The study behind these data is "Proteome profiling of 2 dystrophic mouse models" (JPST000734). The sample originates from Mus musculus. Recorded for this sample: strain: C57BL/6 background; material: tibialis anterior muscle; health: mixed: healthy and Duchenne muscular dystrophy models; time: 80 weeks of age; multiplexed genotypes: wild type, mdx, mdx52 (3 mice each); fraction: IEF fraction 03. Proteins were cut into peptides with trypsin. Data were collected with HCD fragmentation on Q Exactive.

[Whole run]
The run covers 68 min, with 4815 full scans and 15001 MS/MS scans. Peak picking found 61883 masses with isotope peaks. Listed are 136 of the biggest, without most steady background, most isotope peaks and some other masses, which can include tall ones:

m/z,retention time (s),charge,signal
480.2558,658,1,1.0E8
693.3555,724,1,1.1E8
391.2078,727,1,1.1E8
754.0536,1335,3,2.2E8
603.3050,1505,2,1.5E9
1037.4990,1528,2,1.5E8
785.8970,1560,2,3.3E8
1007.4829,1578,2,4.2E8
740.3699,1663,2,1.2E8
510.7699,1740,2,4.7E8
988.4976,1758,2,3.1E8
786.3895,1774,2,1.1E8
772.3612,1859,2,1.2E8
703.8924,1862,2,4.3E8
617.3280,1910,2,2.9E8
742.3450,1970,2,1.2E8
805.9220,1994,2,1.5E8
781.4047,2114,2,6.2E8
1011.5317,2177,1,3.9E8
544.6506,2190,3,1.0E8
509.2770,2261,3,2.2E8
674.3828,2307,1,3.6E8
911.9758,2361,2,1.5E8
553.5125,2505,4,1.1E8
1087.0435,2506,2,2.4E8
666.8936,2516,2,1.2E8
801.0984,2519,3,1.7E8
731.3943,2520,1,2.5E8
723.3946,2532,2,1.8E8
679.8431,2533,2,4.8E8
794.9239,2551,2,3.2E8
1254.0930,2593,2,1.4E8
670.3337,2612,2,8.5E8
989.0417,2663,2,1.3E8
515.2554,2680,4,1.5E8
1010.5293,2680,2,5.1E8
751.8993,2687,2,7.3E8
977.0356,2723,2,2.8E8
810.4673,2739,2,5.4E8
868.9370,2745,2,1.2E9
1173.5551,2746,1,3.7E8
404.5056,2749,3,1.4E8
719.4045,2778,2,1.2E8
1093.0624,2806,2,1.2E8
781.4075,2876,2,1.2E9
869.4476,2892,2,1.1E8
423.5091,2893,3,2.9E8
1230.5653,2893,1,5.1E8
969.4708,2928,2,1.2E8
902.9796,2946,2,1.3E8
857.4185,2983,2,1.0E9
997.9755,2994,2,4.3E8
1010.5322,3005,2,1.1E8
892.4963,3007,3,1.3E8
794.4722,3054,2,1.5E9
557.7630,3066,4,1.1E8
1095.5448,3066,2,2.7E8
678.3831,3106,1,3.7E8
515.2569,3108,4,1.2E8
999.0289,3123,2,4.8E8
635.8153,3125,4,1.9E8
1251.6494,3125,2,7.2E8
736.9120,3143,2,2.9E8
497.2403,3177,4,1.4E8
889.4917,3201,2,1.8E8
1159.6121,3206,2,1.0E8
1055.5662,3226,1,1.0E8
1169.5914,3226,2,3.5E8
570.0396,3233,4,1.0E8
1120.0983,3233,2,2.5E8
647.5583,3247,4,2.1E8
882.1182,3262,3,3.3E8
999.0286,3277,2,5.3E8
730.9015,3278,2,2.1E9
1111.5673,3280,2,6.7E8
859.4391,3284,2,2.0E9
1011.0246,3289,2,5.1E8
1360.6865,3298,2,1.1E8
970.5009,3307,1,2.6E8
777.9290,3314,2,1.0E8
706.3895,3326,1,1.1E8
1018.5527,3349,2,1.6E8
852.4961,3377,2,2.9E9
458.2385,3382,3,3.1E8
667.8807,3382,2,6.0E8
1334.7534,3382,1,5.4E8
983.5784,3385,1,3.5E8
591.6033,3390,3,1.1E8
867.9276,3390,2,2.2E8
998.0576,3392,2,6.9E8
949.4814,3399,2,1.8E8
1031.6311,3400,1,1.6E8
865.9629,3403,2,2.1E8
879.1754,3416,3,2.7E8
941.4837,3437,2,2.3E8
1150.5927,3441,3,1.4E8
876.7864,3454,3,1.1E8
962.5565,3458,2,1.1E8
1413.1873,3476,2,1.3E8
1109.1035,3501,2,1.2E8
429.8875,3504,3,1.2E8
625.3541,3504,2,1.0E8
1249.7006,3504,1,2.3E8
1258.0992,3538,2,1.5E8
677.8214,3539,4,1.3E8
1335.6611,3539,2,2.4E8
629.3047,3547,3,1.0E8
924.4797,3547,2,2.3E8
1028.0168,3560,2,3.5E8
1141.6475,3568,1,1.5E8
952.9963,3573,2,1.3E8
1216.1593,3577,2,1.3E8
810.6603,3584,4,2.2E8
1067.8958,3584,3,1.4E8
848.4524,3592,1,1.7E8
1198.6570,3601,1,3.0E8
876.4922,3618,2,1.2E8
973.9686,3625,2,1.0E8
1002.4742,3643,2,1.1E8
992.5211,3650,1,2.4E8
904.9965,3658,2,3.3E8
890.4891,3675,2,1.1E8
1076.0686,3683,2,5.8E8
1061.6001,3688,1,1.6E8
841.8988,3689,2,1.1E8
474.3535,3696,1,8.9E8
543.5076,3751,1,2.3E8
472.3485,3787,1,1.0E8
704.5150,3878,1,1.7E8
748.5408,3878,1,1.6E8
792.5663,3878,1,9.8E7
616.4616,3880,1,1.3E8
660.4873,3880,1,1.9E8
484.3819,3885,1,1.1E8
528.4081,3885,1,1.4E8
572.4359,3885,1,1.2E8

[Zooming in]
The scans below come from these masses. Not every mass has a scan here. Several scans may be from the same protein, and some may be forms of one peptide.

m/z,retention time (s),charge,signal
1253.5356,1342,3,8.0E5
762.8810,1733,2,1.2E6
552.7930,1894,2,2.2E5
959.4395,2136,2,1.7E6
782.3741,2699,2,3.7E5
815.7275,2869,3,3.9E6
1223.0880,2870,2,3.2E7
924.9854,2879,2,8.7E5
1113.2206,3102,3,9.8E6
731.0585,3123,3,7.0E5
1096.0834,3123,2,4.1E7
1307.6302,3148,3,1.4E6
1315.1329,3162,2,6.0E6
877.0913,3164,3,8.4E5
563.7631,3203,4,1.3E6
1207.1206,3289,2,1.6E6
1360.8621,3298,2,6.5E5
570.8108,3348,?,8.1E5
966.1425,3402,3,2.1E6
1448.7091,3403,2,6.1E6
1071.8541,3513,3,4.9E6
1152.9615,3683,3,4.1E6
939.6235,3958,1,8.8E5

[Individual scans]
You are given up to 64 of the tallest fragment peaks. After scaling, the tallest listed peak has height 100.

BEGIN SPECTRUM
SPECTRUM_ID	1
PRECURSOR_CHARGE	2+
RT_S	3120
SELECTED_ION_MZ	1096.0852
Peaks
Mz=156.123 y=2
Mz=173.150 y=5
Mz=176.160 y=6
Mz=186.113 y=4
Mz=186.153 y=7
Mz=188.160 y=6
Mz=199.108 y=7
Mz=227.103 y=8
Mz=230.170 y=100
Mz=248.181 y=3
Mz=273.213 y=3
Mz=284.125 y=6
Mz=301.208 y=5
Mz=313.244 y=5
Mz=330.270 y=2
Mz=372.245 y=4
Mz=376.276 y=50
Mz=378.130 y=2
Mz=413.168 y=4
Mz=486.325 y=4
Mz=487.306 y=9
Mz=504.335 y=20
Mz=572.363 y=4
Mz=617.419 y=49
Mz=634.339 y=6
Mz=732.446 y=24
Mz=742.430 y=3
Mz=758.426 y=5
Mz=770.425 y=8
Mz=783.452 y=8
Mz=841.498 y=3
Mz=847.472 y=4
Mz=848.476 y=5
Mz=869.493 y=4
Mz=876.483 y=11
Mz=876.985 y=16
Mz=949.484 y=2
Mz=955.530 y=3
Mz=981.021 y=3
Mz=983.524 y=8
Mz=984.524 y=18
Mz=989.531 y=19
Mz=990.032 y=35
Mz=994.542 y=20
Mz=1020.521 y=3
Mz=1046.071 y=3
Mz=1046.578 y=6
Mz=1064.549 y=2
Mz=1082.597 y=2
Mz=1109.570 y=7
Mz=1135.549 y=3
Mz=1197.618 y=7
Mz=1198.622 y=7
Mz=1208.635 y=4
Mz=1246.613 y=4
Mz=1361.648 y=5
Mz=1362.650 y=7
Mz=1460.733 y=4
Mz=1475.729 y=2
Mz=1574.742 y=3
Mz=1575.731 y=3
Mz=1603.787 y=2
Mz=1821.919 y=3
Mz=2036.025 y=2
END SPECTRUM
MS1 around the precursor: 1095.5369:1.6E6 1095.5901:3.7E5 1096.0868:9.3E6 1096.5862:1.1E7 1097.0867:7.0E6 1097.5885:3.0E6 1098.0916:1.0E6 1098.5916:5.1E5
Candidates, best first: {"[TMT6plex]-IPEGEK[Succinyl]VDFDDIQK[TMT6plex]": "85%"}
Source protein: Troponin T, fast skeletal muscle (Tnnt3, Q9QZ47)
Peaks accounted for:
ion	m/z
y1	376.276
y2	504.335
y3	617.419
y4	732.446
y5	847.472
y6	994.542
y7	1109.570
y8	1208.635
b6	983.524
b7	1082.597
b8	1197.618
b11	1574.742
y2-H2O	486.325
y2-NH3	487.306
a6	955.530
PEG internal	284.125
DFD internal	378.130
PEGE internal	413.168
cleaved tag	230.170
y5 isotope	848.476
b8 isotope	1198.622

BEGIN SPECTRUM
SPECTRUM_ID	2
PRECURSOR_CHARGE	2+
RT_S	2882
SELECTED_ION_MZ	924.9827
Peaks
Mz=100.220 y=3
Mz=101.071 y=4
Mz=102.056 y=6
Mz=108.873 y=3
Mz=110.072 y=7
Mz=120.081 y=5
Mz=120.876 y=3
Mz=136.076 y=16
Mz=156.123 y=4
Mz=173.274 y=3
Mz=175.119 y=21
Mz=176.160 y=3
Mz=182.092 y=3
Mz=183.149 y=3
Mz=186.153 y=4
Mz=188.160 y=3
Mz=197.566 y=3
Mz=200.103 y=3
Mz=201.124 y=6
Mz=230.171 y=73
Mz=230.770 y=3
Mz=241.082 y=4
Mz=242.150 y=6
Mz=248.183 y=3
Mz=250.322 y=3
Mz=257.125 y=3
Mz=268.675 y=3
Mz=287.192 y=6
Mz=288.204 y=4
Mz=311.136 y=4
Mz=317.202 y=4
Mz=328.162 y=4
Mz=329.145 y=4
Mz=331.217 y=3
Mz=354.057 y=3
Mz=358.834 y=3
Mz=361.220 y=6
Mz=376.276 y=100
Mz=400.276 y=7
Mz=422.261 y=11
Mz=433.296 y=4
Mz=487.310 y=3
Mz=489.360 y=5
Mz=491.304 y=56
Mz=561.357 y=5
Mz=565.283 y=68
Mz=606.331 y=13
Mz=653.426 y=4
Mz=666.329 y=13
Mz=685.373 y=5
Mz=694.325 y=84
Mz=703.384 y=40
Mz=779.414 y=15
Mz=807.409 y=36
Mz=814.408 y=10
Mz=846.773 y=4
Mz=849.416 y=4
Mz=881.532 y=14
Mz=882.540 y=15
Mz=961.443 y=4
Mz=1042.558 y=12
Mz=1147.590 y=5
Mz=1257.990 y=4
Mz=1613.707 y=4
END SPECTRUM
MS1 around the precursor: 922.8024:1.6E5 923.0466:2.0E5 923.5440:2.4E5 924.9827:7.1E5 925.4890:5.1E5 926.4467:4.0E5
Candidates, best first: {"[TMT6plex]-GYDEIPLEPN[Deamidated]DK[TMT6plex]": "99%"}
Source protein: Titin (Ttn, A2ASS6)
Peaks accounted for:
ion	m/z
y1	376.276
y2	491.304
y3	606.331
y4	703.384
y7	1042.558
b1	287.192
b3	565.283
b4	694.325
b5	807.409
y4-H2O	685.373
y5-H2O	814.408
a2	422.261
a4	666.329
a5	779.414
imm. E	102.056
imm. Y	136.076
cleaved tag	230.171

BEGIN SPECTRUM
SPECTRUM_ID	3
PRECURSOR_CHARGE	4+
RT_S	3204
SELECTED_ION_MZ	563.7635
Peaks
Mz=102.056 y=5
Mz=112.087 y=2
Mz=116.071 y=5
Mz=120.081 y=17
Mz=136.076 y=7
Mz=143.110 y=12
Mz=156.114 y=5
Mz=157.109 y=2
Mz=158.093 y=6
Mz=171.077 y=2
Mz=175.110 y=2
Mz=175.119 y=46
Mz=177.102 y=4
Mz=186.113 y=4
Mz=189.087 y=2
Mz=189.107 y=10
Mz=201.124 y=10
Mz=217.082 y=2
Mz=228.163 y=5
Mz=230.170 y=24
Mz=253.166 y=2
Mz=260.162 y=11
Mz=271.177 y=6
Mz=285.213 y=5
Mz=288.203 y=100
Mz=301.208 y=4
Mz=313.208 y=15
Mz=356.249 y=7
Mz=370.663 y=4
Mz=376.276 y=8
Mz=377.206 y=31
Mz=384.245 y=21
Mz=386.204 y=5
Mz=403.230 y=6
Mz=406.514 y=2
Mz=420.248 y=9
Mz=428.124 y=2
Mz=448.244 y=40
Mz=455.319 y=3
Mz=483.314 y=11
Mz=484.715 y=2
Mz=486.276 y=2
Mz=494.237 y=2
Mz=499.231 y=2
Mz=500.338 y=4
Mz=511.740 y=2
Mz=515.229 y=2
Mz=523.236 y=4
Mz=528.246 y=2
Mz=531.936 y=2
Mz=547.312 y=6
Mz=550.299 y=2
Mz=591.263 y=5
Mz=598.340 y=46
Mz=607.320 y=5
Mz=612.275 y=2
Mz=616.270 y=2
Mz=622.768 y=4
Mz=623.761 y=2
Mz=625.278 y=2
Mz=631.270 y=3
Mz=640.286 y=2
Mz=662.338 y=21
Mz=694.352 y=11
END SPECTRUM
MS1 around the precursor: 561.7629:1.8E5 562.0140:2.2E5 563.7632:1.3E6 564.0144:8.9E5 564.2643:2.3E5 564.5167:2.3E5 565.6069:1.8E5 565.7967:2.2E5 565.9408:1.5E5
Candidates, best first: {"[TMT6plex]-M[Oxidation]AVDISESEAIESGFDIR + a potassium ion in place of a proton (+37.956 Da) (site open)": "90%"}
Source protein: Titin (Ttn, A2ASS6)
Peaks accounted for:
ion	m/z
y1	175.119
y2	288.203
y3	403.230
y4	550.299
y5	607.320
y6	694.352
y9++	523.236
b1	377.206
b2	448.244
b3	547.312
b4	662.338
y1-H2O	157.109
y1-NH3	158.093
y2-NH3	271.177
y3-NH3	386.204
y11-NH3++	622.768
b2-CH4SO	384.245
b3-CH4SO	483.314
b4-CH4SO	598.340
a2	420.248
SE-CO internal	189.087
IS internal	201.124
SE internal	217.082
imm. E	102.056
imm. R-NH3	112.087
imm. F	120.081
cleaved tag	230.170

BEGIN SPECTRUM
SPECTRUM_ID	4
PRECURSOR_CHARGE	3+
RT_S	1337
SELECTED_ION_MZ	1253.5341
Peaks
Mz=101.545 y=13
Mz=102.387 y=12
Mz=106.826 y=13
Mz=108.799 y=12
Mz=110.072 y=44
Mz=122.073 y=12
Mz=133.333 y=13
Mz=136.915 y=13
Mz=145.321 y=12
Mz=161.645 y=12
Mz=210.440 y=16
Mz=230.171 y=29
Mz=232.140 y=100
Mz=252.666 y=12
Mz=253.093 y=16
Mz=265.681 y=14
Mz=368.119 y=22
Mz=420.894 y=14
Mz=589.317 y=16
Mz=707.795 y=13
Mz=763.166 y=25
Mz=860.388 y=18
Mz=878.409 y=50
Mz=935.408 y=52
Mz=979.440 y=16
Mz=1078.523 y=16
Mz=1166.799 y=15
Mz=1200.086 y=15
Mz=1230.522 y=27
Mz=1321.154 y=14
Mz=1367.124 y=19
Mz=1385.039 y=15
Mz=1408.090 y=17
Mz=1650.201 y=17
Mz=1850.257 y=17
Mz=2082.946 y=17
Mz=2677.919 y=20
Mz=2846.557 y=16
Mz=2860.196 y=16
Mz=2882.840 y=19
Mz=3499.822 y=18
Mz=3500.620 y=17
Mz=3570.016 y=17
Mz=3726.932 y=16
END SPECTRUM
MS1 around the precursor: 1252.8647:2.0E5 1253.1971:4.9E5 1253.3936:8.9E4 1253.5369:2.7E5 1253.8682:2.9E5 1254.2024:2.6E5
Candidates, best first: {"[TMT6plex]-SANSSSDTVSVDHDSSGNQGATEPM[Oxidation]DTETQEDGR at M+2": "30%", "[TMT6plex]-SANSSSDTVSVDHDSSGN[Deamidated]QGATEPM[Oxidation]DTETQEDGR at M+1": "20%"}
Either deamidation, or the instrument picked a heavier isotope.
Source protein: Alpha-protein kinase 3 (Alpk3, Q924C5), if the peptide is right
Fragments explained for the leading candidate:
ion	m/z
y2	232.140
y8	935.408
b4	589.317
b7	878.409
b8	979.440
b9	1078.523
y11-CH4SO	1230.522
b7-H2O	860.388
DHD internal	368.119
imm. H	110.072
cleaved tag	230.171

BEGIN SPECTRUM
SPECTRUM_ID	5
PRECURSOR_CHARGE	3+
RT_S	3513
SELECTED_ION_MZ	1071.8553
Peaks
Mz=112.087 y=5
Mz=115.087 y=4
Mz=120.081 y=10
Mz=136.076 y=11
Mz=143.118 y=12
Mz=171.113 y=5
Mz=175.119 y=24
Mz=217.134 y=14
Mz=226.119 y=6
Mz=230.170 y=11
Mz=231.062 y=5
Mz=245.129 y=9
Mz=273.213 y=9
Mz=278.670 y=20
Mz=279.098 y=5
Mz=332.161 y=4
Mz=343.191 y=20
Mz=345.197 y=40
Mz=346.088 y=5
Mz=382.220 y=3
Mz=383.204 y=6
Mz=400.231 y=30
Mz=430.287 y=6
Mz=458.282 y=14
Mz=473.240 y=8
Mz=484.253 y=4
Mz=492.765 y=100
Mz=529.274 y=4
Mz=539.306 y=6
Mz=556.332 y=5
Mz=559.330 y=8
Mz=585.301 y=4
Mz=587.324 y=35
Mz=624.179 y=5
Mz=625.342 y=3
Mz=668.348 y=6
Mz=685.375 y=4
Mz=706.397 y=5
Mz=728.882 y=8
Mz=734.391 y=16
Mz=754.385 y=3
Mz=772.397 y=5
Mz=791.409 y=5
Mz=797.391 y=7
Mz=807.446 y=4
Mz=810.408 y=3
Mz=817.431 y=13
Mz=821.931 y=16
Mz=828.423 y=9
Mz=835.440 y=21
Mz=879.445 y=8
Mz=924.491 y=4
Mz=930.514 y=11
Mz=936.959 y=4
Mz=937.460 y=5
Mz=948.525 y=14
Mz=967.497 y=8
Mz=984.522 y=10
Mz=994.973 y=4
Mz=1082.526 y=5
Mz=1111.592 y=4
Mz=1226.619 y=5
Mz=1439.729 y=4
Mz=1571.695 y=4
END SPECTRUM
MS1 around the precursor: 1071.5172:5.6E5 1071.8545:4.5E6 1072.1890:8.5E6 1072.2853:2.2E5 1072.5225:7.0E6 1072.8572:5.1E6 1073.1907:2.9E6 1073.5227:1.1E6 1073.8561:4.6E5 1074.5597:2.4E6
Candidates, best first: {"[TMT6plex]-DLEFTIYDDDDVSPFLDGLEERPQR": "99%"}
Source protein: Proteasome subunit alpha type-1 (Psma1, Q9R1P4)
Peaks accounted for:
ion	m/z
y1	175.119
y3	400.231
y4	556.332
y4++	278.670
y5	685.375
y5++	343.191
y8	984.522
y8++	492.765
y12++	728.882
y13++	772.397
y14++	821.931
y15++	879.445
y16++	936.959
b1	345.197
b2	458.282
b3	587.324
b4	734.391
b5	835.440
b6	948.525
b7	1111.592
b8	1226.619
b11	1571.695
y3-H2O	382.220
y3-NH3	383.204
y4-NH3	539.306
y5-NH3	668.348
y6-NH3	797.391
y8-NH3	967.497
y8-NH3++	484.253
y9-NH3	1082.526
y12-NH3	1439.729
b5-H2O	817.431
b6-H2O	930.514
a2	430.287
a3	559.330
a4	706.397
a5	807.446
GL-CO internal	143.118
GL internal	171.113
PF-CO internal	217.134
PQ internal	226.119
DD internal	231.062
PF internal	245.129
YD internal	279.098
SPF internal	332.161
DDD internal	346.088
PFLD internal	473.240
imm. R-NH3	112.087
imm. F	120.081
imm. Y	136.076
cleaved tag	230.170
y16++ isotope	937.460

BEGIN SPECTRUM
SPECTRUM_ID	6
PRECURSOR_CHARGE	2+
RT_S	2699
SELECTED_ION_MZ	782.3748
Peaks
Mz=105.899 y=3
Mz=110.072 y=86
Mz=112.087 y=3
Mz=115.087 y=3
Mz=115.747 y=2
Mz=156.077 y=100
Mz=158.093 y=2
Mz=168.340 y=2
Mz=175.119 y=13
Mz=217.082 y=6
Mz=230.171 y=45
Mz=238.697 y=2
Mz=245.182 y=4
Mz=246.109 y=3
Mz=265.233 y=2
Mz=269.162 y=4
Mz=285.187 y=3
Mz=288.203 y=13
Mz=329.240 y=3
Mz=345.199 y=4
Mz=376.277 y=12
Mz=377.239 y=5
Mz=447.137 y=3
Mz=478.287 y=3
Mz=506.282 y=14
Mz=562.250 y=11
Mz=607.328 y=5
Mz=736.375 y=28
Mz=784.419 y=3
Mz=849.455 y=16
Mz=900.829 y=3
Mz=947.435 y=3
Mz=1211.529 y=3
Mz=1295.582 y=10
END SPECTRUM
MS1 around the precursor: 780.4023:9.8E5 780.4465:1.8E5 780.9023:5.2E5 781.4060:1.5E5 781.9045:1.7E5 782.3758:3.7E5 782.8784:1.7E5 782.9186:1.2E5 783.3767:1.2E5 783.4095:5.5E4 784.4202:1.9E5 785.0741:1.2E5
Candidates, best first: {"[TMT6plex]-FETEISEDDIH": "99%"}
Source protein: Titin (Ttn, A2ASS6)
Peaks accounted for:
ion	m/z
y1	156.077
y2	269.162
b1	377.239
b2	506.282
b3	607.328
b4	736.375
b5	849.455
b9	1295.582
a2	478.287
SE internal	217.082
SEDD internal	447.137
imm. H	110.072
cleaved tag	230.171

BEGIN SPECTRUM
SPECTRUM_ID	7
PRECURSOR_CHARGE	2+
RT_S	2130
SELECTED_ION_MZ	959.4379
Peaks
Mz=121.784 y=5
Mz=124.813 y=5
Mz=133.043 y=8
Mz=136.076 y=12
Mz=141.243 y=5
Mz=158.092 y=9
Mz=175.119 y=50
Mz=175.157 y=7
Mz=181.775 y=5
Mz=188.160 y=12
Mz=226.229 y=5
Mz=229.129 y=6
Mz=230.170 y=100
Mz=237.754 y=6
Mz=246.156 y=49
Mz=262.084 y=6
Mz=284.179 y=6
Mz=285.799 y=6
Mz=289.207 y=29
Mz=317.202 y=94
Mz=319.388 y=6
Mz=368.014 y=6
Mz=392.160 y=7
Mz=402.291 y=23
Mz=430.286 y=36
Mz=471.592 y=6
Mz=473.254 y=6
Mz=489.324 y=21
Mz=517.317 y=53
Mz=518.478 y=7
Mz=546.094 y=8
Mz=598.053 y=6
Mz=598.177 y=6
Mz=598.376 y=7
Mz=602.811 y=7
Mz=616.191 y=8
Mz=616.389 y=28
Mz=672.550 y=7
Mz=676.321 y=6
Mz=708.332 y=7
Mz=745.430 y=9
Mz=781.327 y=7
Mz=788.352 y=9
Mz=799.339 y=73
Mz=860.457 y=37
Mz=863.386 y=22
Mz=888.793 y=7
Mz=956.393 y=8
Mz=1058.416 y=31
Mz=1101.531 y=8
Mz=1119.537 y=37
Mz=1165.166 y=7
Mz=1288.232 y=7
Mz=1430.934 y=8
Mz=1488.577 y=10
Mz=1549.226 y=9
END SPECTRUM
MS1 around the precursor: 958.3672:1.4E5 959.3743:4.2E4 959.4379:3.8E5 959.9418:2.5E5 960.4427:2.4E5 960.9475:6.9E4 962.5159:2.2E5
Candidates, best first: {"[TMT6plex]-SLSVEDSGDYTC[Carbamidomethyl]EAR": "99%"}
Source protein: Titin (Ttn, A2ASS6)
Peaks accounted for:
ion	m/z
y1	175.119
y2	246.156
y6	799.339
y9	1058.416
b1	317.202
b2	430.286
b3	517.317
b4	616.389
b5	745.430
b6	860.457
b9	1119.537
y1-NH3	158.092
y2-NH3	229.129
y6-H2O	781.327
b4-H2O	598.376
b9-H2O	1101.531
a1	289.207
a2	402.291
a3	489.324
TC[Carbamidomethyl] internal	262.084
imm. C(cam)	133.043
imm. Y	136.076
cleaved tag	230.170

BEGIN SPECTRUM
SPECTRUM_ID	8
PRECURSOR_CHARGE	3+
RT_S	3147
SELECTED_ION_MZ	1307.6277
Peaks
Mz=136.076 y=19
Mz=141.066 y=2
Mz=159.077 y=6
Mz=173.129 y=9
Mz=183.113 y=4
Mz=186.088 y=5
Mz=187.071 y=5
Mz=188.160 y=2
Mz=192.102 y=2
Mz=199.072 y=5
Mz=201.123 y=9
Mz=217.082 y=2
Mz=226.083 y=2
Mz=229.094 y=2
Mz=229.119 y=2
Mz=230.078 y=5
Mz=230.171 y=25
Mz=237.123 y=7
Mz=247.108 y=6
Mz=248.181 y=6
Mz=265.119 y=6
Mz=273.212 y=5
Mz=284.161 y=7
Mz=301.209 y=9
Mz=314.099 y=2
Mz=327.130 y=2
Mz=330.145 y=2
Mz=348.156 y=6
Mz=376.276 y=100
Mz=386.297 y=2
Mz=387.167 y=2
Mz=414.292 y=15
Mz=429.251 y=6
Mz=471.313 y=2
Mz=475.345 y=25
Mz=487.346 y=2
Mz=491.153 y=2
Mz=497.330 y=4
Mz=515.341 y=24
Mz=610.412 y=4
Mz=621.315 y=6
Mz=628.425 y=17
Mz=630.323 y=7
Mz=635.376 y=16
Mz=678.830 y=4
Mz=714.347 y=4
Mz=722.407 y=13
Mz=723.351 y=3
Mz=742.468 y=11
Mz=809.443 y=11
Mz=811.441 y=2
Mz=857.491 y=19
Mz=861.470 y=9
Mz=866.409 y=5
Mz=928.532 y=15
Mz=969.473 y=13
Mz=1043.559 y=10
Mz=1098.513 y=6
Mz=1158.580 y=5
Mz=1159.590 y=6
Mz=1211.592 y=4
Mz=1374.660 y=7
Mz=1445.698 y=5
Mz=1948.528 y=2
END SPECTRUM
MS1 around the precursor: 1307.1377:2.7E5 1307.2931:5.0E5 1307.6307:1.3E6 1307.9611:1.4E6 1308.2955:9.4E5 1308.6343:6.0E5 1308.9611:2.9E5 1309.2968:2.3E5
Candidates, best first: {"[TMT6plex]-ALTINDADDTDAGTYTVTVENANNLEC[Carbamidomethyl]SSC[Carbamidomethyl]VK[TMT6plex] at M+1": "95%"}
Source protein: Titin (Ttn, A2ASS6)
Peaks accounted for:
ion	m/z
y1	376.276
y2	475.345
y3	635.376
y4	722.407
y5	809.443
y6	969.473
y7	1098.513
y8	1211.592
b1	301.209
b2	414.292
b3	515.341
b4	628.425
b5	742.468
b6	857.491
b7	928.532
b8	1043.559
b9	1158.580
b11	1374.660
b12	1445.698
b3-H2O	497.330
b4-H2O	610.412
a1	273.212
a2	386.297
a3	487.346
GT-H2O internal	141.066
GT internal	159.077
TV-CO internal	173.129
TV-H2O internal	183.113
NA internal	186.088
DA internal	187.071
DT-H2O internal	199.072
TV internal	201.123
DT internal	217.082
NN internal	229.094
VE internal	229.119
ND internal	230.078
TY-CO internal	237.123
TY-H2O internal	247.108
TY internal	265.119
imm. Y	136.076
cleaved tag	230.171
b9 isotope	1159.590

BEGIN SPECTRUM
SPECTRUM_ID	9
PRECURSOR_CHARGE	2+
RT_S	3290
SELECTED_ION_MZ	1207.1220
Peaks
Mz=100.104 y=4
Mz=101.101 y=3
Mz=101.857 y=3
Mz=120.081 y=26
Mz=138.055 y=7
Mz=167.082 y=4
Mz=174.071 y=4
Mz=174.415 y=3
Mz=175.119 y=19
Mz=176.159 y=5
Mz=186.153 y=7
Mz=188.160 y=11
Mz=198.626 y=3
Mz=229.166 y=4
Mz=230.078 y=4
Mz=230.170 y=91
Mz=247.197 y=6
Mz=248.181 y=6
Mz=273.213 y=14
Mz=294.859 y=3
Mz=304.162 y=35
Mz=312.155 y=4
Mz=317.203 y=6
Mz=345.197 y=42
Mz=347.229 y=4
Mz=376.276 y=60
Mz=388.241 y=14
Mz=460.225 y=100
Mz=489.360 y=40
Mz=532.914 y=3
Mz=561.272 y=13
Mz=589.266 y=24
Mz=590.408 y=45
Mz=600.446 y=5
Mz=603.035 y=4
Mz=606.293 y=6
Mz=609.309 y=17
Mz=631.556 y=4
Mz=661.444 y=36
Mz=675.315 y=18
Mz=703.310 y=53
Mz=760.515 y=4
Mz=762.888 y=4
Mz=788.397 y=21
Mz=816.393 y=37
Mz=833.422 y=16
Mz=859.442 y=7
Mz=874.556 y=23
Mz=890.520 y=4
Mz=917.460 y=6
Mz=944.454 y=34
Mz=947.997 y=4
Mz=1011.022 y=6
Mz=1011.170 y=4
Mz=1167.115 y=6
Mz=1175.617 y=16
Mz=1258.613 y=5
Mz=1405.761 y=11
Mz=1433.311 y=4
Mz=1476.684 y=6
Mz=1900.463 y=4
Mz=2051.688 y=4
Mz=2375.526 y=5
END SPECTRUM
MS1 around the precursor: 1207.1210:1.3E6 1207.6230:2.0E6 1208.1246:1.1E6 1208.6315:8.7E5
Candidates, best first: {"[TMT6plex]-DDENLQM[Oxidation]SFVDNVATLK[TMT6plex]": "99%"}
Source protein: Titin (Ttn, A2ASS6)
Peaks accounted for:
ion	m/z
y1	376.276
y2	489.360
y3	590.408
y4	661.444
y5	760.515
y6	874.556
b1	345.197
b2	460.225
b3	589.266
b4	703.310
b5	816.393
b6	944.454
a1	317.203
a3	561.272
a4	675.315
a5	788.397
DN internal	230.078
imm. F	120.081
cleaved tag	230.170

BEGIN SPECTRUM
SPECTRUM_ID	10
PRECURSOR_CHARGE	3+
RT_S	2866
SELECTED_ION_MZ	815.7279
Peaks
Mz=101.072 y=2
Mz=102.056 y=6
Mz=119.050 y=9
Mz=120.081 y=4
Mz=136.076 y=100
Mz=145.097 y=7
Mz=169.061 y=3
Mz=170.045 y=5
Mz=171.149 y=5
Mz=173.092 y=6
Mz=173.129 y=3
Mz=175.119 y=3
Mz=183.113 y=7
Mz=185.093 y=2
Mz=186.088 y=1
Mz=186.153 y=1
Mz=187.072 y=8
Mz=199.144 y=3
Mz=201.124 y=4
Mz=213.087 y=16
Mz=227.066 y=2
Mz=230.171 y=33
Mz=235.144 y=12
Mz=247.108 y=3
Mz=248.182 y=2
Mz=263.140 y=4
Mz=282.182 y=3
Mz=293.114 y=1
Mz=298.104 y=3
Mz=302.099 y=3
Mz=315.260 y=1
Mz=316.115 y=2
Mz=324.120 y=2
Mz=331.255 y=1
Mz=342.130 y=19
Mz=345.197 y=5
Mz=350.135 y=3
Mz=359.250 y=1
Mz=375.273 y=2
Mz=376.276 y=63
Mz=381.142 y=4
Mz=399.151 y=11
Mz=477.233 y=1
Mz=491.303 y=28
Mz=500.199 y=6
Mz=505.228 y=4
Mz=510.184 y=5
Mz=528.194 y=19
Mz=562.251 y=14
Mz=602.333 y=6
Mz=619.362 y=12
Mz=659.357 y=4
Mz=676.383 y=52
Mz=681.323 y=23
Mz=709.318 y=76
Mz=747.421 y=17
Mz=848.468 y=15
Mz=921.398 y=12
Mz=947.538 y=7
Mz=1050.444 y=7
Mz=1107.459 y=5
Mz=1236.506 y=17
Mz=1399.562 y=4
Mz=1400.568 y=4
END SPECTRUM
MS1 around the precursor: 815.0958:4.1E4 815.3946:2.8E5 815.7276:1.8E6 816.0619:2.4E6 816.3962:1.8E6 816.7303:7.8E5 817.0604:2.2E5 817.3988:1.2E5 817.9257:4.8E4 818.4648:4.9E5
Candidates, best first: {"[TMT6plex]-DC[Carbamidomethyl]GFPDEGEYVVTAGQDK[TMT6plex]": "99%"}
Source protein: Titin (Ttn, A2ASS6)
Peaks accounted for:
ion	m/z
y1	376.276
y2	491.303
y3	619.362
y4	676.383
y5	747.421
y6	848.468
y7	947.538
b1	345.197
b2	505.228
b3	562.251
b4	709.318
b6	921.398
b7	1050.444
b8	1107.459
b9	1236.506
b10	1399.562
y1-NH3	359.250
y3-NH3	602.333
y4-NH3	659.357
a2	477.233
a4	681.323
TA-CO internal	145.097
EG-H2O internal	169.061
VV-CO internal	171.149
TA internal	173.092
VT-CO internal	173.129
VT-H2O internal	183.113
PD-CO internal	185.093
GQ internal	186.088
EG internal	187.072
VV internal	199.144
VT internal	201.124
PD internal	213.087
YV-CO internal	235.144
YV internal	263.140
EY internal	293.114
EGE-H2O internal	298.104
DEG internal	302.099
EGE internal	316.115
PDE-H2O internal	324.120
PDE internal	342.130
GEY internal	350.135
PDEG internal	399.151
PDEGE internal	528.194
imm. Q	101.072
imm. E	102.056
imm. F	120.081
imm. Y	136.076
cleaved tag	230.171
b10 isotope	1400.568

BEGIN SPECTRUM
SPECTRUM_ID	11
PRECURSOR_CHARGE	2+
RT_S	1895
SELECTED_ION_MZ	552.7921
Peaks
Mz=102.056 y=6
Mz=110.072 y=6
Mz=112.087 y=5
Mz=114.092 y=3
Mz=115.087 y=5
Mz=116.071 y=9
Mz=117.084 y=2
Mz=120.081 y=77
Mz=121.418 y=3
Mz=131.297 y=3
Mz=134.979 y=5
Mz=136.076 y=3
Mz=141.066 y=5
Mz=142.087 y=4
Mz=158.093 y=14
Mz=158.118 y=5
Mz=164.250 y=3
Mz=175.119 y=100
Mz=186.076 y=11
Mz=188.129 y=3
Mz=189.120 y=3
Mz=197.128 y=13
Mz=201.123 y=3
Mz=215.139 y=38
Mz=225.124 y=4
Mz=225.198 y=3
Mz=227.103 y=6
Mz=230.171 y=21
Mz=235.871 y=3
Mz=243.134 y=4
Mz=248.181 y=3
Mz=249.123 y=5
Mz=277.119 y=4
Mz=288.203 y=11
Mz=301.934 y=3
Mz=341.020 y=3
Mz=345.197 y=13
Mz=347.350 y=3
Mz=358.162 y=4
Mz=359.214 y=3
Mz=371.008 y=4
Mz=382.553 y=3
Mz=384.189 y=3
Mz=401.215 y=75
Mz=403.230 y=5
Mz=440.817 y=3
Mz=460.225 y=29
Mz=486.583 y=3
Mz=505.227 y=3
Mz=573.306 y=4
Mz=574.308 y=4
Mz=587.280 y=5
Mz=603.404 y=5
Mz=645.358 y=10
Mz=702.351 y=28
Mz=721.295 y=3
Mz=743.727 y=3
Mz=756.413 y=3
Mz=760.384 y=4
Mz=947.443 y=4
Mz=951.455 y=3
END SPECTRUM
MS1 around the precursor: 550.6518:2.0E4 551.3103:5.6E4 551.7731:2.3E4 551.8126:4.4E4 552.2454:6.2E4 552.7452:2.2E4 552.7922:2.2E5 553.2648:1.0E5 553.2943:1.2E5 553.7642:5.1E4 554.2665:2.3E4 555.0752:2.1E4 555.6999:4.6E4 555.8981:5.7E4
Candidates, best first: {"[TMT6plex]-DDIELDR": "50%"}
Source protein: Alpha-protein kinase 3 (Alpk3, Q924C5) (or a close relative), if the peptide is right
Peaks accounted for:
ion	m/z
y1	175.119
y3	403.230
y5	645.358
y6	760.384
b1	345.197
b2	460.225
b3	573.306
b4	702.351
y1-NH3	158.093
DIE internal	358.162
imm. E	102.056
imm. R-NH3	112.087
cleaved tag	230.171

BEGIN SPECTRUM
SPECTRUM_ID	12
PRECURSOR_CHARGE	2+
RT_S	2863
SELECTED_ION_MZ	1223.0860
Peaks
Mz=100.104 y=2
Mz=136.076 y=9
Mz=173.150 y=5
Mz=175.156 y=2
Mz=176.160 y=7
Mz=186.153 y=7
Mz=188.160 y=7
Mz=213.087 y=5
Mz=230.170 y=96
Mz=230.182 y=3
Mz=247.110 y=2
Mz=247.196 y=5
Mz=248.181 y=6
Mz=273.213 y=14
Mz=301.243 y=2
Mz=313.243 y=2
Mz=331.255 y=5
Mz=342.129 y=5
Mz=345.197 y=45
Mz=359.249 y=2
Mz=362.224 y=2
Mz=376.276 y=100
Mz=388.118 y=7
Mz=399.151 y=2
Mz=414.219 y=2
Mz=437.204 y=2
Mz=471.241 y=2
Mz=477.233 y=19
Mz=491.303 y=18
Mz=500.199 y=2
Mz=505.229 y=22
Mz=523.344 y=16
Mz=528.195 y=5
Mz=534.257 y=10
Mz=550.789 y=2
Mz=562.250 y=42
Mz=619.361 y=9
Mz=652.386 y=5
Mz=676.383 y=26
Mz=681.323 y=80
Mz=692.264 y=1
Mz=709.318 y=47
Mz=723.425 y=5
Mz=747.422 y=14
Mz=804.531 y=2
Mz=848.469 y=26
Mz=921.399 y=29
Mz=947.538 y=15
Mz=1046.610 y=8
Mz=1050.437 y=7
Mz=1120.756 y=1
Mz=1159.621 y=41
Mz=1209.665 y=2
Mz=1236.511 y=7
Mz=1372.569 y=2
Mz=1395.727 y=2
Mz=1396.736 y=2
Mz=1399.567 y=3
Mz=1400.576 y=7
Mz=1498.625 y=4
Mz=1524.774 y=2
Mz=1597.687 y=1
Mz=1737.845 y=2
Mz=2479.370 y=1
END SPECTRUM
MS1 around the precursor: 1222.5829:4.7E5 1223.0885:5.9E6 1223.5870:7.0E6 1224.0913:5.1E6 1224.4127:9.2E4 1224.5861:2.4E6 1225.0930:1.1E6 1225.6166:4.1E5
The same neutral mass as scan 10, at another charge and at about the same time. Recurring here: scan 10's b10, y1, y2, y3, y4, y5, y6 and y7.
Candidates, best first: {"[TMT6plex]-DC[Carbamidomethyl]GFPDEGEYVVTAGQDK[TMT6plex]": "99%"}
Source protein: Titin (Ttn, A2ASS6)
Peaks accounted for:
ion	m/z
y1	376.276
y2	491.303
y3	619.361
y4	676.383
y5	747.422
y6	848.469
y7	947.538
y8	1046.610
y9	1209.665
y11	1395.727
y12	1524.774
b1	345.197
b2	505.229
b3	562.250
b4	709.318
b6	921.399
b7	1050.437
b9	1236.511
b10	1399.567
b11	1498.625
y1-NH3	359.249
a2	477.233
a3	534.257
a4	681.323
PD internal	213.087
PDE internal	342.129
PDEG internal	399.151
PDEGE internal	528.195
imm. Y	136.076
cleaved tag	230.170
y11 isotope	1396.736

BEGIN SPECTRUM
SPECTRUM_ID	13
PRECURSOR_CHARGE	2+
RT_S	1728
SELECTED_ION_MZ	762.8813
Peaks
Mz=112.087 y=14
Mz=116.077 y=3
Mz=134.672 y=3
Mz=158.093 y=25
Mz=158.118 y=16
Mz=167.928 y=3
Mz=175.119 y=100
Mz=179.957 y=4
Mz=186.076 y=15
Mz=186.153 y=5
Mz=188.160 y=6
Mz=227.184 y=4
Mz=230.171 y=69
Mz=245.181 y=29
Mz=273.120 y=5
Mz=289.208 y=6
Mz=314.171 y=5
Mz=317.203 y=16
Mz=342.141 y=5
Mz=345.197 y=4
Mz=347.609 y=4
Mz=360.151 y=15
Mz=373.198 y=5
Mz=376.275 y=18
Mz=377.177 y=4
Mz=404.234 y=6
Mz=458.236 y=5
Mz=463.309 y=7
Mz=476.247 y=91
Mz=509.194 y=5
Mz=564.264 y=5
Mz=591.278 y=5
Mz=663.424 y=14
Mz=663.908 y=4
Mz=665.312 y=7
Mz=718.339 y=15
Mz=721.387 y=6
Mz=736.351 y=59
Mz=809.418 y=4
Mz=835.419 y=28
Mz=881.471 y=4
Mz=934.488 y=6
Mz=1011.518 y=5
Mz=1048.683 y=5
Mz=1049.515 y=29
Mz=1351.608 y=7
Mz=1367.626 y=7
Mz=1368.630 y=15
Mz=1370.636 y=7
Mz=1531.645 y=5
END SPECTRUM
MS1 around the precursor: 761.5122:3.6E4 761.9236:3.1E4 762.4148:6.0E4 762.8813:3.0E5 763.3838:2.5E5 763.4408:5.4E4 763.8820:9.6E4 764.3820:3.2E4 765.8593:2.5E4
Candidates, best first: {"[TMT6plex]-SSC[Carbamidomethyl]TAVVDVSDR": "99%"}
Source protein: Titin (Ttn, A2ASS6)
Peaks accounted for:
ion	m/z
y1	175.119
y3	377.177
y4	476.247
y5	591.278
b1	317.203
b2	404.234
b3	564.264
b4	665.312
b5	736.351
b6	835.419
b7	934.488
b8	1049.515
y1-NH3	158.093
y2-NH3	273.120
y3-NH3	360.151
y4-H2O	458.236
b5-H2O	718.339
a1	289.208
VVD internal	314.171
imm. R-NH3	112.087
cleaved tag	230.171

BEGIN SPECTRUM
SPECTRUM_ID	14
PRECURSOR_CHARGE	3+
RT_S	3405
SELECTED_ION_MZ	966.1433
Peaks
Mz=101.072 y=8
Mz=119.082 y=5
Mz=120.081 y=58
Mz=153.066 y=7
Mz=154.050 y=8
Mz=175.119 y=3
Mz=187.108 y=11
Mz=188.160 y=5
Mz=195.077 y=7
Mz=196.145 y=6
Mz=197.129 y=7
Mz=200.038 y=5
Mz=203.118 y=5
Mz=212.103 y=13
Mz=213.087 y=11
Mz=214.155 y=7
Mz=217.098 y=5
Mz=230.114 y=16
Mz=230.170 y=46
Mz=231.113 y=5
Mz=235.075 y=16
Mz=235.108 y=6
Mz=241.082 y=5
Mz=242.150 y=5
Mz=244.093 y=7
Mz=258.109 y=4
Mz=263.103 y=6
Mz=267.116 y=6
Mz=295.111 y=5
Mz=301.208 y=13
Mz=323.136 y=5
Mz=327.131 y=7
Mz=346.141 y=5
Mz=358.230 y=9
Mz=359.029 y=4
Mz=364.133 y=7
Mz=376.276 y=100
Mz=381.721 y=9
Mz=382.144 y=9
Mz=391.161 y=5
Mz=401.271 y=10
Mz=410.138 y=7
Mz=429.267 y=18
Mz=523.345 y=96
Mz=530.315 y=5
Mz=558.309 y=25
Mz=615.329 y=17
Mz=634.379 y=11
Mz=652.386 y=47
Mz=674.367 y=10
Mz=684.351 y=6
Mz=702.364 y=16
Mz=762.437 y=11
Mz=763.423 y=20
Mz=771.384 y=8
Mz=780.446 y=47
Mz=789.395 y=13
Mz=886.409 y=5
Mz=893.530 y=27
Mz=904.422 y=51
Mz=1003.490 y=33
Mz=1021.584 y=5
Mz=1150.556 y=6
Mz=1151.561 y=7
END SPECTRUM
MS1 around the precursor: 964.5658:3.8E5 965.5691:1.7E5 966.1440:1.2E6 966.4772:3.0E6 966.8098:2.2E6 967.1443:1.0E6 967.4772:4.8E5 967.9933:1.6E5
Candidates, best first: {"[TMT6plex]-AGAEGSSN[Deamidated]VFSM[Oxidation]FDQTQIQEFK[TMT6plex]": "99%"}
Source protein: Myosin regulatory light chain 11 (Myl11, P97457)
Peaks accounted for:
ion	m/z
y1	376.276
y2	523.345
y3	652.386
y4	780.446
y5	893.530
y6	1021.584
b1	301.208
b2	358.230
b3	429.267
b4	558.309
b5	615.329
b6	702.364
b7	789.395
b8	904.422
b9	1003.490
b10	1150.556
y3-H2O	634.379
y4-H2O	762.437
y4-NH3	763.423
y4-H2O++	381.721
b6-H2O	684.351
b7-H2O	771.384
b8-H2O	886.409
a3	401.271
a4	530.315
a6	674.367
QT-H2O internal	212.103
QI-CO internal	214.155
FS-H2O internal	217.098
QT internal	230.114
SM[Oxidation] internal	235.075
FS internal	235.108
QI internal	242.150
DQ internal	244.093
QE internal	258.109
FD internal	263.103
M[Oxidation]F-CO internal	267.116
M[Oxidation]F internal	295.111
FSM[Oxidation]-H2O internal	364.133
FSM[Oxidation] internal	382.144
FDQ internal	391.161
M[Oxidation]FD internal	410.138
imm. Q	101.072
imm. F	120.081
cleaved tag	230.170
b10 isotope	1151.561

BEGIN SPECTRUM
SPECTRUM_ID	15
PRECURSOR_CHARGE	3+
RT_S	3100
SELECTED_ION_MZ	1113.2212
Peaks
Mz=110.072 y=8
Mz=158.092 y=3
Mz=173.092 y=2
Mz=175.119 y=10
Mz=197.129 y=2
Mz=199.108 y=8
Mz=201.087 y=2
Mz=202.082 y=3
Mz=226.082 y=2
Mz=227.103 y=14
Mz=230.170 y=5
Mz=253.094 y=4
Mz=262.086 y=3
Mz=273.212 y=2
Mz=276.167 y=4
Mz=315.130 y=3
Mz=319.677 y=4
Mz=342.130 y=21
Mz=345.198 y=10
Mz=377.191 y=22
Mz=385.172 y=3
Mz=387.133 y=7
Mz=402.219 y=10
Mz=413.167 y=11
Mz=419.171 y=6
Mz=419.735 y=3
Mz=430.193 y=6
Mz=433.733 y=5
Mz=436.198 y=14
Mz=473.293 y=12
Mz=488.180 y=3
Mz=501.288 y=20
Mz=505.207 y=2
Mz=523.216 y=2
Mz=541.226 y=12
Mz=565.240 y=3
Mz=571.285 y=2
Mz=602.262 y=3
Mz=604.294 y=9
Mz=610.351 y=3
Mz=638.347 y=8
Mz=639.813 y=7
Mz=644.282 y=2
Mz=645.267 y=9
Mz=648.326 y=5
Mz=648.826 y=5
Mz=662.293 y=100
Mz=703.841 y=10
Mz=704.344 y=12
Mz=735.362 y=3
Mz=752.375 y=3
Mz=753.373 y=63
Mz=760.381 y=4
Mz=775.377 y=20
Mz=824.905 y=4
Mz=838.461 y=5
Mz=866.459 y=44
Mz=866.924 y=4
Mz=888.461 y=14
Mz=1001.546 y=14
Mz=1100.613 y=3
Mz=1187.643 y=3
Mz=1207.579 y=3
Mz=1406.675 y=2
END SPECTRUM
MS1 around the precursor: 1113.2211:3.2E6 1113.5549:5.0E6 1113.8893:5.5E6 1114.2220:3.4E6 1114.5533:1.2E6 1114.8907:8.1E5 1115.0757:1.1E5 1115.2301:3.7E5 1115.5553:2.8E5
Candidates, best first: {"[TMT6plex]-DGVHDIPEDAQLETAENSSVIIIPEC[Carbamidomethyl]TR": "99%"}
Source protein: Titin (Ttn, A2ASS6)
Peaks accounted for:
ion	m/z
y1	175.119
y2	276.167
y3	436.198
y4	565.240
y5	662.293
y6	775.377
y7	888.461
y8	1001.546
y9	1100.613
y10	1187.643
b1	345.198
b2	402.219
b3	501.288
b4	638.347
b4++	319.677
b5	753.373
b5++	377.191
b6	866.459
b6++	433.733
b9	1207.579
b9++	604.294
b10++	639.813
b11	1406.675
b11++	703.841
b12++	760.381
b13++	824.905
y1-NH3	158.092
y3-NH3	419.171
y5-H2O	644.282
y5-NH3	645.267
b5-H2O	735.362
b14-NH3++	866.924
a3	473.293
a4	610.351
a6	838.461
TA internal	173.092
PE-CO internal	199.108
AE internal	201.087
NS internal	202.082
PE internal	227.103
HD internal	253.094
C[Carbamidomethyl]T internal	262.086
DAQ internal	315.130
PED internal	342.130
PEC[Carbamidomethyl] internal	387.133
PEDA internal	413.167
PEC[Carbamidomethyl]T internal	488.180
PEDAQ internal	541.226
imm. H	110.072
cleaved tag	230.170
b11++ isotope	704.344

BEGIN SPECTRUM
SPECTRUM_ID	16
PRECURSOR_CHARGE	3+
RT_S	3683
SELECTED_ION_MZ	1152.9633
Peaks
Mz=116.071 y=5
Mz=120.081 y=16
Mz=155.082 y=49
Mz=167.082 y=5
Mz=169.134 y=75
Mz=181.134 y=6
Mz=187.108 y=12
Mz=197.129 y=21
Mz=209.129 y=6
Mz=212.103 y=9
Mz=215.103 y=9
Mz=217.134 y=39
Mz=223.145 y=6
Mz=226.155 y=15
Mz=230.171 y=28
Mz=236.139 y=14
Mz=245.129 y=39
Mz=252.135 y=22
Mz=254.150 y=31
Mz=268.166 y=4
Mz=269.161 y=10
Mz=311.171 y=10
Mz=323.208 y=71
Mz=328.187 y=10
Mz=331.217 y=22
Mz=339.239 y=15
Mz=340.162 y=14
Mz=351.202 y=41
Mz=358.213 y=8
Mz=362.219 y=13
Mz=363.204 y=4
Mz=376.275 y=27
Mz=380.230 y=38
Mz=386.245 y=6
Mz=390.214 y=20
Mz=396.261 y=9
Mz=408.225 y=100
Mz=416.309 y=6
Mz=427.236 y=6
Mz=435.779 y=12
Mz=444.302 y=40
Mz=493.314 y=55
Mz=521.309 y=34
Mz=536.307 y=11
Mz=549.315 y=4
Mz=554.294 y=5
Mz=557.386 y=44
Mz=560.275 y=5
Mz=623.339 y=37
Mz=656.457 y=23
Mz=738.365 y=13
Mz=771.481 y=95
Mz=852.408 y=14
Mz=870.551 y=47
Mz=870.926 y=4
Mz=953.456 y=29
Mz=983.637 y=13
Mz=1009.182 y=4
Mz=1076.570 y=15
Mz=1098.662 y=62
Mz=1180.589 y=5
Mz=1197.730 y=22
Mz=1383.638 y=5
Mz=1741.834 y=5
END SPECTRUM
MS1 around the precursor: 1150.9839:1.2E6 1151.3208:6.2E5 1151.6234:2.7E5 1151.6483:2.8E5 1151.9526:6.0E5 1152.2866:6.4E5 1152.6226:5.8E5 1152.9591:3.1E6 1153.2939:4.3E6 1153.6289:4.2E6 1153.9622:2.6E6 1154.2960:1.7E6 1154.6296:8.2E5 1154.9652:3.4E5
Candidates, best first: {"[TMT6plex]-TIIVDVLDVPGPVGIPFLSDNLTNDSC[Carbamidomethyl]K[TMT6plex]": "99%"}
Source protein: Titin (Ttn, A2ASS6)
Peaks accounted for:
ion	m/z
y1	376.275
y2	536.307
y3	623.339
y4	738.365
y5	852.408
y6	953.456
y8	1180.589
b1	331.217
b2	444.302
b3	557.386
b4	656.457
b5	771.481
b6	870.551
b7	983.637
b8	1098.662
b9	1197.730
a2	416.309
PGP internal	252.135
VPG internal	254.150
GIP internal	268.166
GPVG internal	311.171
IVD internal	328.187
VPGP internal	351.202
IPF internal	358.213
PGPVG internal	408.225
PGPVGI internal	521.309
PFLSD internal	560.275
imm. F	120.081
cleaved tag	230.171

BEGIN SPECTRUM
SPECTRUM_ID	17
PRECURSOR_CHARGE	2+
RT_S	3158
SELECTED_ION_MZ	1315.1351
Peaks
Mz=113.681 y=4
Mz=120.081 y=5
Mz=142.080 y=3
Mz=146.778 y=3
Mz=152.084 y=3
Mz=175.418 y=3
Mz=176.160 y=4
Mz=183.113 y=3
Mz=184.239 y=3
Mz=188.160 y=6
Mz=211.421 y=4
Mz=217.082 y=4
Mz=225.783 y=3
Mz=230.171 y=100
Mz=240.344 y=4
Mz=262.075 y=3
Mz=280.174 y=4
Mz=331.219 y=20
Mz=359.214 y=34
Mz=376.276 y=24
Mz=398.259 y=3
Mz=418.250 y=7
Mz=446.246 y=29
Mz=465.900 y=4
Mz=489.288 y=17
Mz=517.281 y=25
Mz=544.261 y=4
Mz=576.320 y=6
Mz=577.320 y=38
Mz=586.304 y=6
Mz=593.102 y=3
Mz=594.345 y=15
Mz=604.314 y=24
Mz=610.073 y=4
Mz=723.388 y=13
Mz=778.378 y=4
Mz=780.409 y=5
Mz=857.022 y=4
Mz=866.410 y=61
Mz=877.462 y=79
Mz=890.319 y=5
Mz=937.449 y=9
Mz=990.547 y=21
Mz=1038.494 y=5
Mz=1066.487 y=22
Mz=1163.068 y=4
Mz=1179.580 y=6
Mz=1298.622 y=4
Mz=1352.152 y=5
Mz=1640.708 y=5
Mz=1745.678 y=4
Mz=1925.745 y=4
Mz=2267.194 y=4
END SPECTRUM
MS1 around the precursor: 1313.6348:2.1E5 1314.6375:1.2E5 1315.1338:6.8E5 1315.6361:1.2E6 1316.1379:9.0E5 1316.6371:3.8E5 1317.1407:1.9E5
Candidates, best first: {"[TMT6plex]-ESASFDAEISEEDIPGEW[Dioxidation]K[TMT6plex]": "90%"}
Source protein: Titin (Ttn, A2ASS6)
Peaks accounted for:
ion	m/z
y1	376.276
y2	594.345
y3	723.388
y4	780.409
y5	877.462
y6	990.547
b1	359.214
b2	446.246
b3	517.281
b4	604.314
b6	866.410
b7	937.449
b8	1066.487
b9	1179.580
y2-NH3	577.320
b4-H2O	586.304
a1	331.219
a2	418.250
a3	489.288
a4	576.320
a8	1038.494
SE internal	217.082
imm. F	120.081
cleaved tag	230.171

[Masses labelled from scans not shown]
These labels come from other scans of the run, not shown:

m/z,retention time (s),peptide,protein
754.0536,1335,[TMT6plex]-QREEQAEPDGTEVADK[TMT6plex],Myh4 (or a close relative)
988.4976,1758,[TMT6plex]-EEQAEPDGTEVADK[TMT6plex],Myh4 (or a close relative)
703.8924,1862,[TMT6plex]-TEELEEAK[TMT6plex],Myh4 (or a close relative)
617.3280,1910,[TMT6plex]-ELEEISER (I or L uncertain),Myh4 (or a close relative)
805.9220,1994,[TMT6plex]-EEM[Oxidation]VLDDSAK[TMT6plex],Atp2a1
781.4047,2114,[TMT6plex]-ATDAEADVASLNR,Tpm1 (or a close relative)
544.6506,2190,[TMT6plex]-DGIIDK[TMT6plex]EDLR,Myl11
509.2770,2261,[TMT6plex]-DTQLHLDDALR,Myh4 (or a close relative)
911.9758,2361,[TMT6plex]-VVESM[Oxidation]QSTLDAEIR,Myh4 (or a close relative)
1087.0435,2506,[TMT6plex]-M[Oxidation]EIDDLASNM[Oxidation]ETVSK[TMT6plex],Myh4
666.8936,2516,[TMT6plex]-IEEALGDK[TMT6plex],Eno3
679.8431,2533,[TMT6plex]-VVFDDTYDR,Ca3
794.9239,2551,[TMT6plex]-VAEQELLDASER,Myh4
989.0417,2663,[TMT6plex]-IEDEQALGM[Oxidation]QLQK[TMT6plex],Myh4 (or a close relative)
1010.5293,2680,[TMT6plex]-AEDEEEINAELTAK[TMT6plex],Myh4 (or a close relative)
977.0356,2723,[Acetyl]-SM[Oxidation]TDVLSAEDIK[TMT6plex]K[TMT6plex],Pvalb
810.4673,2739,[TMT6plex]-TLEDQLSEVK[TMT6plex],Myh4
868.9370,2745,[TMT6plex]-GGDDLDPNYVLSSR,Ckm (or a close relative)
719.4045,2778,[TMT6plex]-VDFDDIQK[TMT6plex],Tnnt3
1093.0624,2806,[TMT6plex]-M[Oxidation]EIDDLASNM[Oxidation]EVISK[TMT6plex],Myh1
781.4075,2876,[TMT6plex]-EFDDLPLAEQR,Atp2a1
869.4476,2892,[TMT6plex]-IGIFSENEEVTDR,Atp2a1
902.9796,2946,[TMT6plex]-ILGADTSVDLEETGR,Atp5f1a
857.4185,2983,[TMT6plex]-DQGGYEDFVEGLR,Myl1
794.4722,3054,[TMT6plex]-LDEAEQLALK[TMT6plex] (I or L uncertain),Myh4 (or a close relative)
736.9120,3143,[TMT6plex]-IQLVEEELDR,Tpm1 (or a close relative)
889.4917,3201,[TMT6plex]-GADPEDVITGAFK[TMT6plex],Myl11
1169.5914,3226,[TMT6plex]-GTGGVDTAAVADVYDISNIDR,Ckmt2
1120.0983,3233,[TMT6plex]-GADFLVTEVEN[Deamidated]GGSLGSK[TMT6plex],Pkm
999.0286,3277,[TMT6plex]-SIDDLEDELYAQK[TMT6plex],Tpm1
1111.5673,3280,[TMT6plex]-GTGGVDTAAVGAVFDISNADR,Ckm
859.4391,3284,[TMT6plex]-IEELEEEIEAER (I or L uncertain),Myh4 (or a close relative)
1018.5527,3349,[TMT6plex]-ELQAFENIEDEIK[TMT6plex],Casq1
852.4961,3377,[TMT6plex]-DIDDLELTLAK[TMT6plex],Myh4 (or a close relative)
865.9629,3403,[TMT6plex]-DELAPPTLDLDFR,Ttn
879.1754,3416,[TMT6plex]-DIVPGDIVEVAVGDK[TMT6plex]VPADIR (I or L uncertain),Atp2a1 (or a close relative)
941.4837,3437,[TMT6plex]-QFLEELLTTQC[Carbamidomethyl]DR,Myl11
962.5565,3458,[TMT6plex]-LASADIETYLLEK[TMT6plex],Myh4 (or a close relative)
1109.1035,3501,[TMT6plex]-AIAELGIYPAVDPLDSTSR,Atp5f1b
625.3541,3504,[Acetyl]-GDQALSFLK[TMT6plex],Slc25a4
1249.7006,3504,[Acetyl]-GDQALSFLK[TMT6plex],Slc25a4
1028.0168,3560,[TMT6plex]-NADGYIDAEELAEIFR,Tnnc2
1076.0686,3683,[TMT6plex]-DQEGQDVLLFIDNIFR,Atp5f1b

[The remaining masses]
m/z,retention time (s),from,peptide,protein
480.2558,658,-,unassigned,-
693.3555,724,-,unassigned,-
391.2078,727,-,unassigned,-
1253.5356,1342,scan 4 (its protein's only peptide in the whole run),[TMT6plex]-SANSSSDTVSVDHDSSGNQGATEPM[Oxidation]DTETQEDGR at M+2 (only a guess),"Alpk3, if the peptide is right (rests on one peptide)"
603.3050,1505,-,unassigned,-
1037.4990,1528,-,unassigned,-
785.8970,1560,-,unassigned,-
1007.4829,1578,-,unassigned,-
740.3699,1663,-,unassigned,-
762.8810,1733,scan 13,[TMT6plex]-SSC[Carbamidomethyl]TAVVDVSDR,Ttn
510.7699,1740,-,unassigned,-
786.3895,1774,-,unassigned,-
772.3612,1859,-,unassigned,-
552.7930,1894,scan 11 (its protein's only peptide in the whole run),[TMT6plex]-DDIELDR (uncertain),"Alpk3 (or a close relative), if the peptide is right (rests on one peptide)"
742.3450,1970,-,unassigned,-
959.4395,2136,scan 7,[TMT6plex]-SLSVEDSGDYTC[Carbamidomethyl]EAR,Ttn
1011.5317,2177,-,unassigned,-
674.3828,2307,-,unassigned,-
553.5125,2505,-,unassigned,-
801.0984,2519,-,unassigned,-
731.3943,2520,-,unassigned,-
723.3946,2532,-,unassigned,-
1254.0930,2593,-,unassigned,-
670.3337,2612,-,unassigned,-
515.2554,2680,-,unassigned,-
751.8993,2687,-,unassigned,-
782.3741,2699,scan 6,[TMT6plex]-FETEISEDDIH,Ttn
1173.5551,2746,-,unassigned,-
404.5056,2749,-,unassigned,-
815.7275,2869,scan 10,[TMT6plex]-DC[Carbamidomethyl]GFPDEGEYVVTAGQDK[TMT6plex],Ttn
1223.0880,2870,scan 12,[TMT6plex]-DC[Carbamidomethyl]GFPDEGEYVVTAGQDK[TMT6plex],Ttn
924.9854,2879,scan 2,[TMT6plex]-GYDEIPLEPN[Deamidated]DK[TMT6plex],Ttn
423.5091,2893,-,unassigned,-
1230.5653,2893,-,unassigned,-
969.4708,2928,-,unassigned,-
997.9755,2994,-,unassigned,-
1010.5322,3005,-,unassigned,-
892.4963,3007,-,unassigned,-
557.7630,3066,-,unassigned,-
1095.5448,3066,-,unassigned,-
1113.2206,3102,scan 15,[TMT6plex]-DGVHDIPEDAQLETAENSSVIIIPEC[Carbamidomethyl]TR,Ttn
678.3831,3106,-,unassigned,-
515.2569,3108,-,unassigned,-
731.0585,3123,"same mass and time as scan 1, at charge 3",[TMT6plex]-IPEGEK[Succinyl]VDFDDIQK[TMT6plex],Tnnt3
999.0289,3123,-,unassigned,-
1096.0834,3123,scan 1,[TMT6plex]-IPEGEK[Succinyl]VDFDDIQK[TMT6plex],Tnnt3
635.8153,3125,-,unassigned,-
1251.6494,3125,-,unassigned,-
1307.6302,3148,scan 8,[TMT6plex]-ALTINDADDTDAGTYTVTVENANNLEC[Carbamidomethyl]SSC[Carbamidomethyl]VK[TMT6plex] at M+1,Ttn
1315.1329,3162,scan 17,[TMT6plex]-ESASFDAEISEEDIPGEW[Dioxidation]K[TMT6plex],Ttn
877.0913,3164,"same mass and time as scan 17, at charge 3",[TMT6plex]-ESASFDAEISEEDIPGEW[Dioxidation]K[TMT6plex],Ttn
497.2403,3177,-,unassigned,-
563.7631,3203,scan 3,[TMT6plex]-M[Oxidation]AVDISESEAIESGFDIR with a potassium ion in place of a proton (+37.956 Da) (unlocalised),Ttn
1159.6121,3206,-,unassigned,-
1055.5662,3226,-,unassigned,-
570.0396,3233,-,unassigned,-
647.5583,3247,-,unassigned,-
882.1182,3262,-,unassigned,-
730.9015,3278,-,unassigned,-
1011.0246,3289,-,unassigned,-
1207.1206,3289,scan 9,[TMT6plex]-DDENLQM[Oxidation]SFVDNVATLK[TMT6plex],Ttn
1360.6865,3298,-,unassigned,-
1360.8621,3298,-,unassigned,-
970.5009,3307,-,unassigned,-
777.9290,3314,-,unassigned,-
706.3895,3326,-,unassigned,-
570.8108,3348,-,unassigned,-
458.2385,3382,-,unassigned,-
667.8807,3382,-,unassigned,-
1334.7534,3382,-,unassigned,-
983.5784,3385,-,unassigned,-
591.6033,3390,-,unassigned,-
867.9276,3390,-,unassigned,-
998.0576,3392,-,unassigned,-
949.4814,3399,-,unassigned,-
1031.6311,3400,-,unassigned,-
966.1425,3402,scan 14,[TMT6plex]-AGAEGSSN[Deamidated]VFSM[Oxidation]FDQTQIQEFK[TMT6plex],Myl11
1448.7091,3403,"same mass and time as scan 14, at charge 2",[TMT6plex]-AGAEGSSN[Deamidated]VFSM[Oxidation]FDQTQIQEFK[TMT6plex],Myl11
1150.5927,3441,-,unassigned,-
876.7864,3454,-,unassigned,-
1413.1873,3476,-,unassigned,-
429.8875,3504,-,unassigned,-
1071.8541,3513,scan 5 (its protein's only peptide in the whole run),[TMT6plex]-DLEFTIYDDDDVSPFLDGLEERPQR,Psma1 (rests on one peptide)
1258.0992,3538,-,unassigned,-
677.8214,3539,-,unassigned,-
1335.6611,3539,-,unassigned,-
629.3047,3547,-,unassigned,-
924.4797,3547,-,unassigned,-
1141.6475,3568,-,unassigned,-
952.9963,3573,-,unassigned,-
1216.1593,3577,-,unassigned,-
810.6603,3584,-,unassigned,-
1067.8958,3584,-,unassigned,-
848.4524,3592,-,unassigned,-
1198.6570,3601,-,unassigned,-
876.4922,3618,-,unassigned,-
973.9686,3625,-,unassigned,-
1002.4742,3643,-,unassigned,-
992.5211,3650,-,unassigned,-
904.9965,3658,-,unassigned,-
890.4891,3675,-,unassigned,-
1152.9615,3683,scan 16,[TMT6plex]-TIIVDVLDVPGPVGIPFLSDNLTNDSC[Carbamidomethyl]K[TMT6plex],Ttn
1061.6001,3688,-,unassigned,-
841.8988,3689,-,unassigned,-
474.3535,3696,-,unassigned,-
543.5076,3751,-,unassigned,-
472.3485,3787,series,"likely a PEG-type polymer or detergent, one of a series with steps of C2H4O",-
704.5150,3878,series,"likely a PEG-type polymer or detergent, one of a series with steps of C2H4O",-
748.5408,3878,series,"likely a PEG-type polymer or detergent, one of a series with steps of C2H4O",-
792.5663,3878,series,"likely a PEG-type polymer or detergent, one of a series with steps of C2H4O",-
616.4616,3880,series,"likely a PEG-type polymer or detergent, one of a series with steps of C2H4O",-
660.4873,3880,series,"likely a PEG-type polymer or detergent, one of a series with steps of C2H4O",-
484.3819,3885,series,"likely a PEG-type polymer or detergent, one of a series with steps of C2H4O",-
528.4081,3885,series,"likely a PEG-type polymer or detergent, one of a series with steps of C2H4O",-
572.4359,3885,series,"likely a PEG-type polymer or detergent, one of a series with steps of C2H4O",-
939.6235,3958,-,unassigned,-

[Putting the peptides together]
- Scans 2, 3, 6, 7, 8, 9, 10, 12, 13, 15, 16 and 17: 11 peptides of Titin (Ttn, A2ASS6). These scans cover residues 1281-1298, 6673-6684, 7105-7121, 8255-8269, 13057-13088, 13130-13141, 13201-13219, 13915-13925, 14583-14600, 17645-17672 and 18396-18423 of its 35213 residues.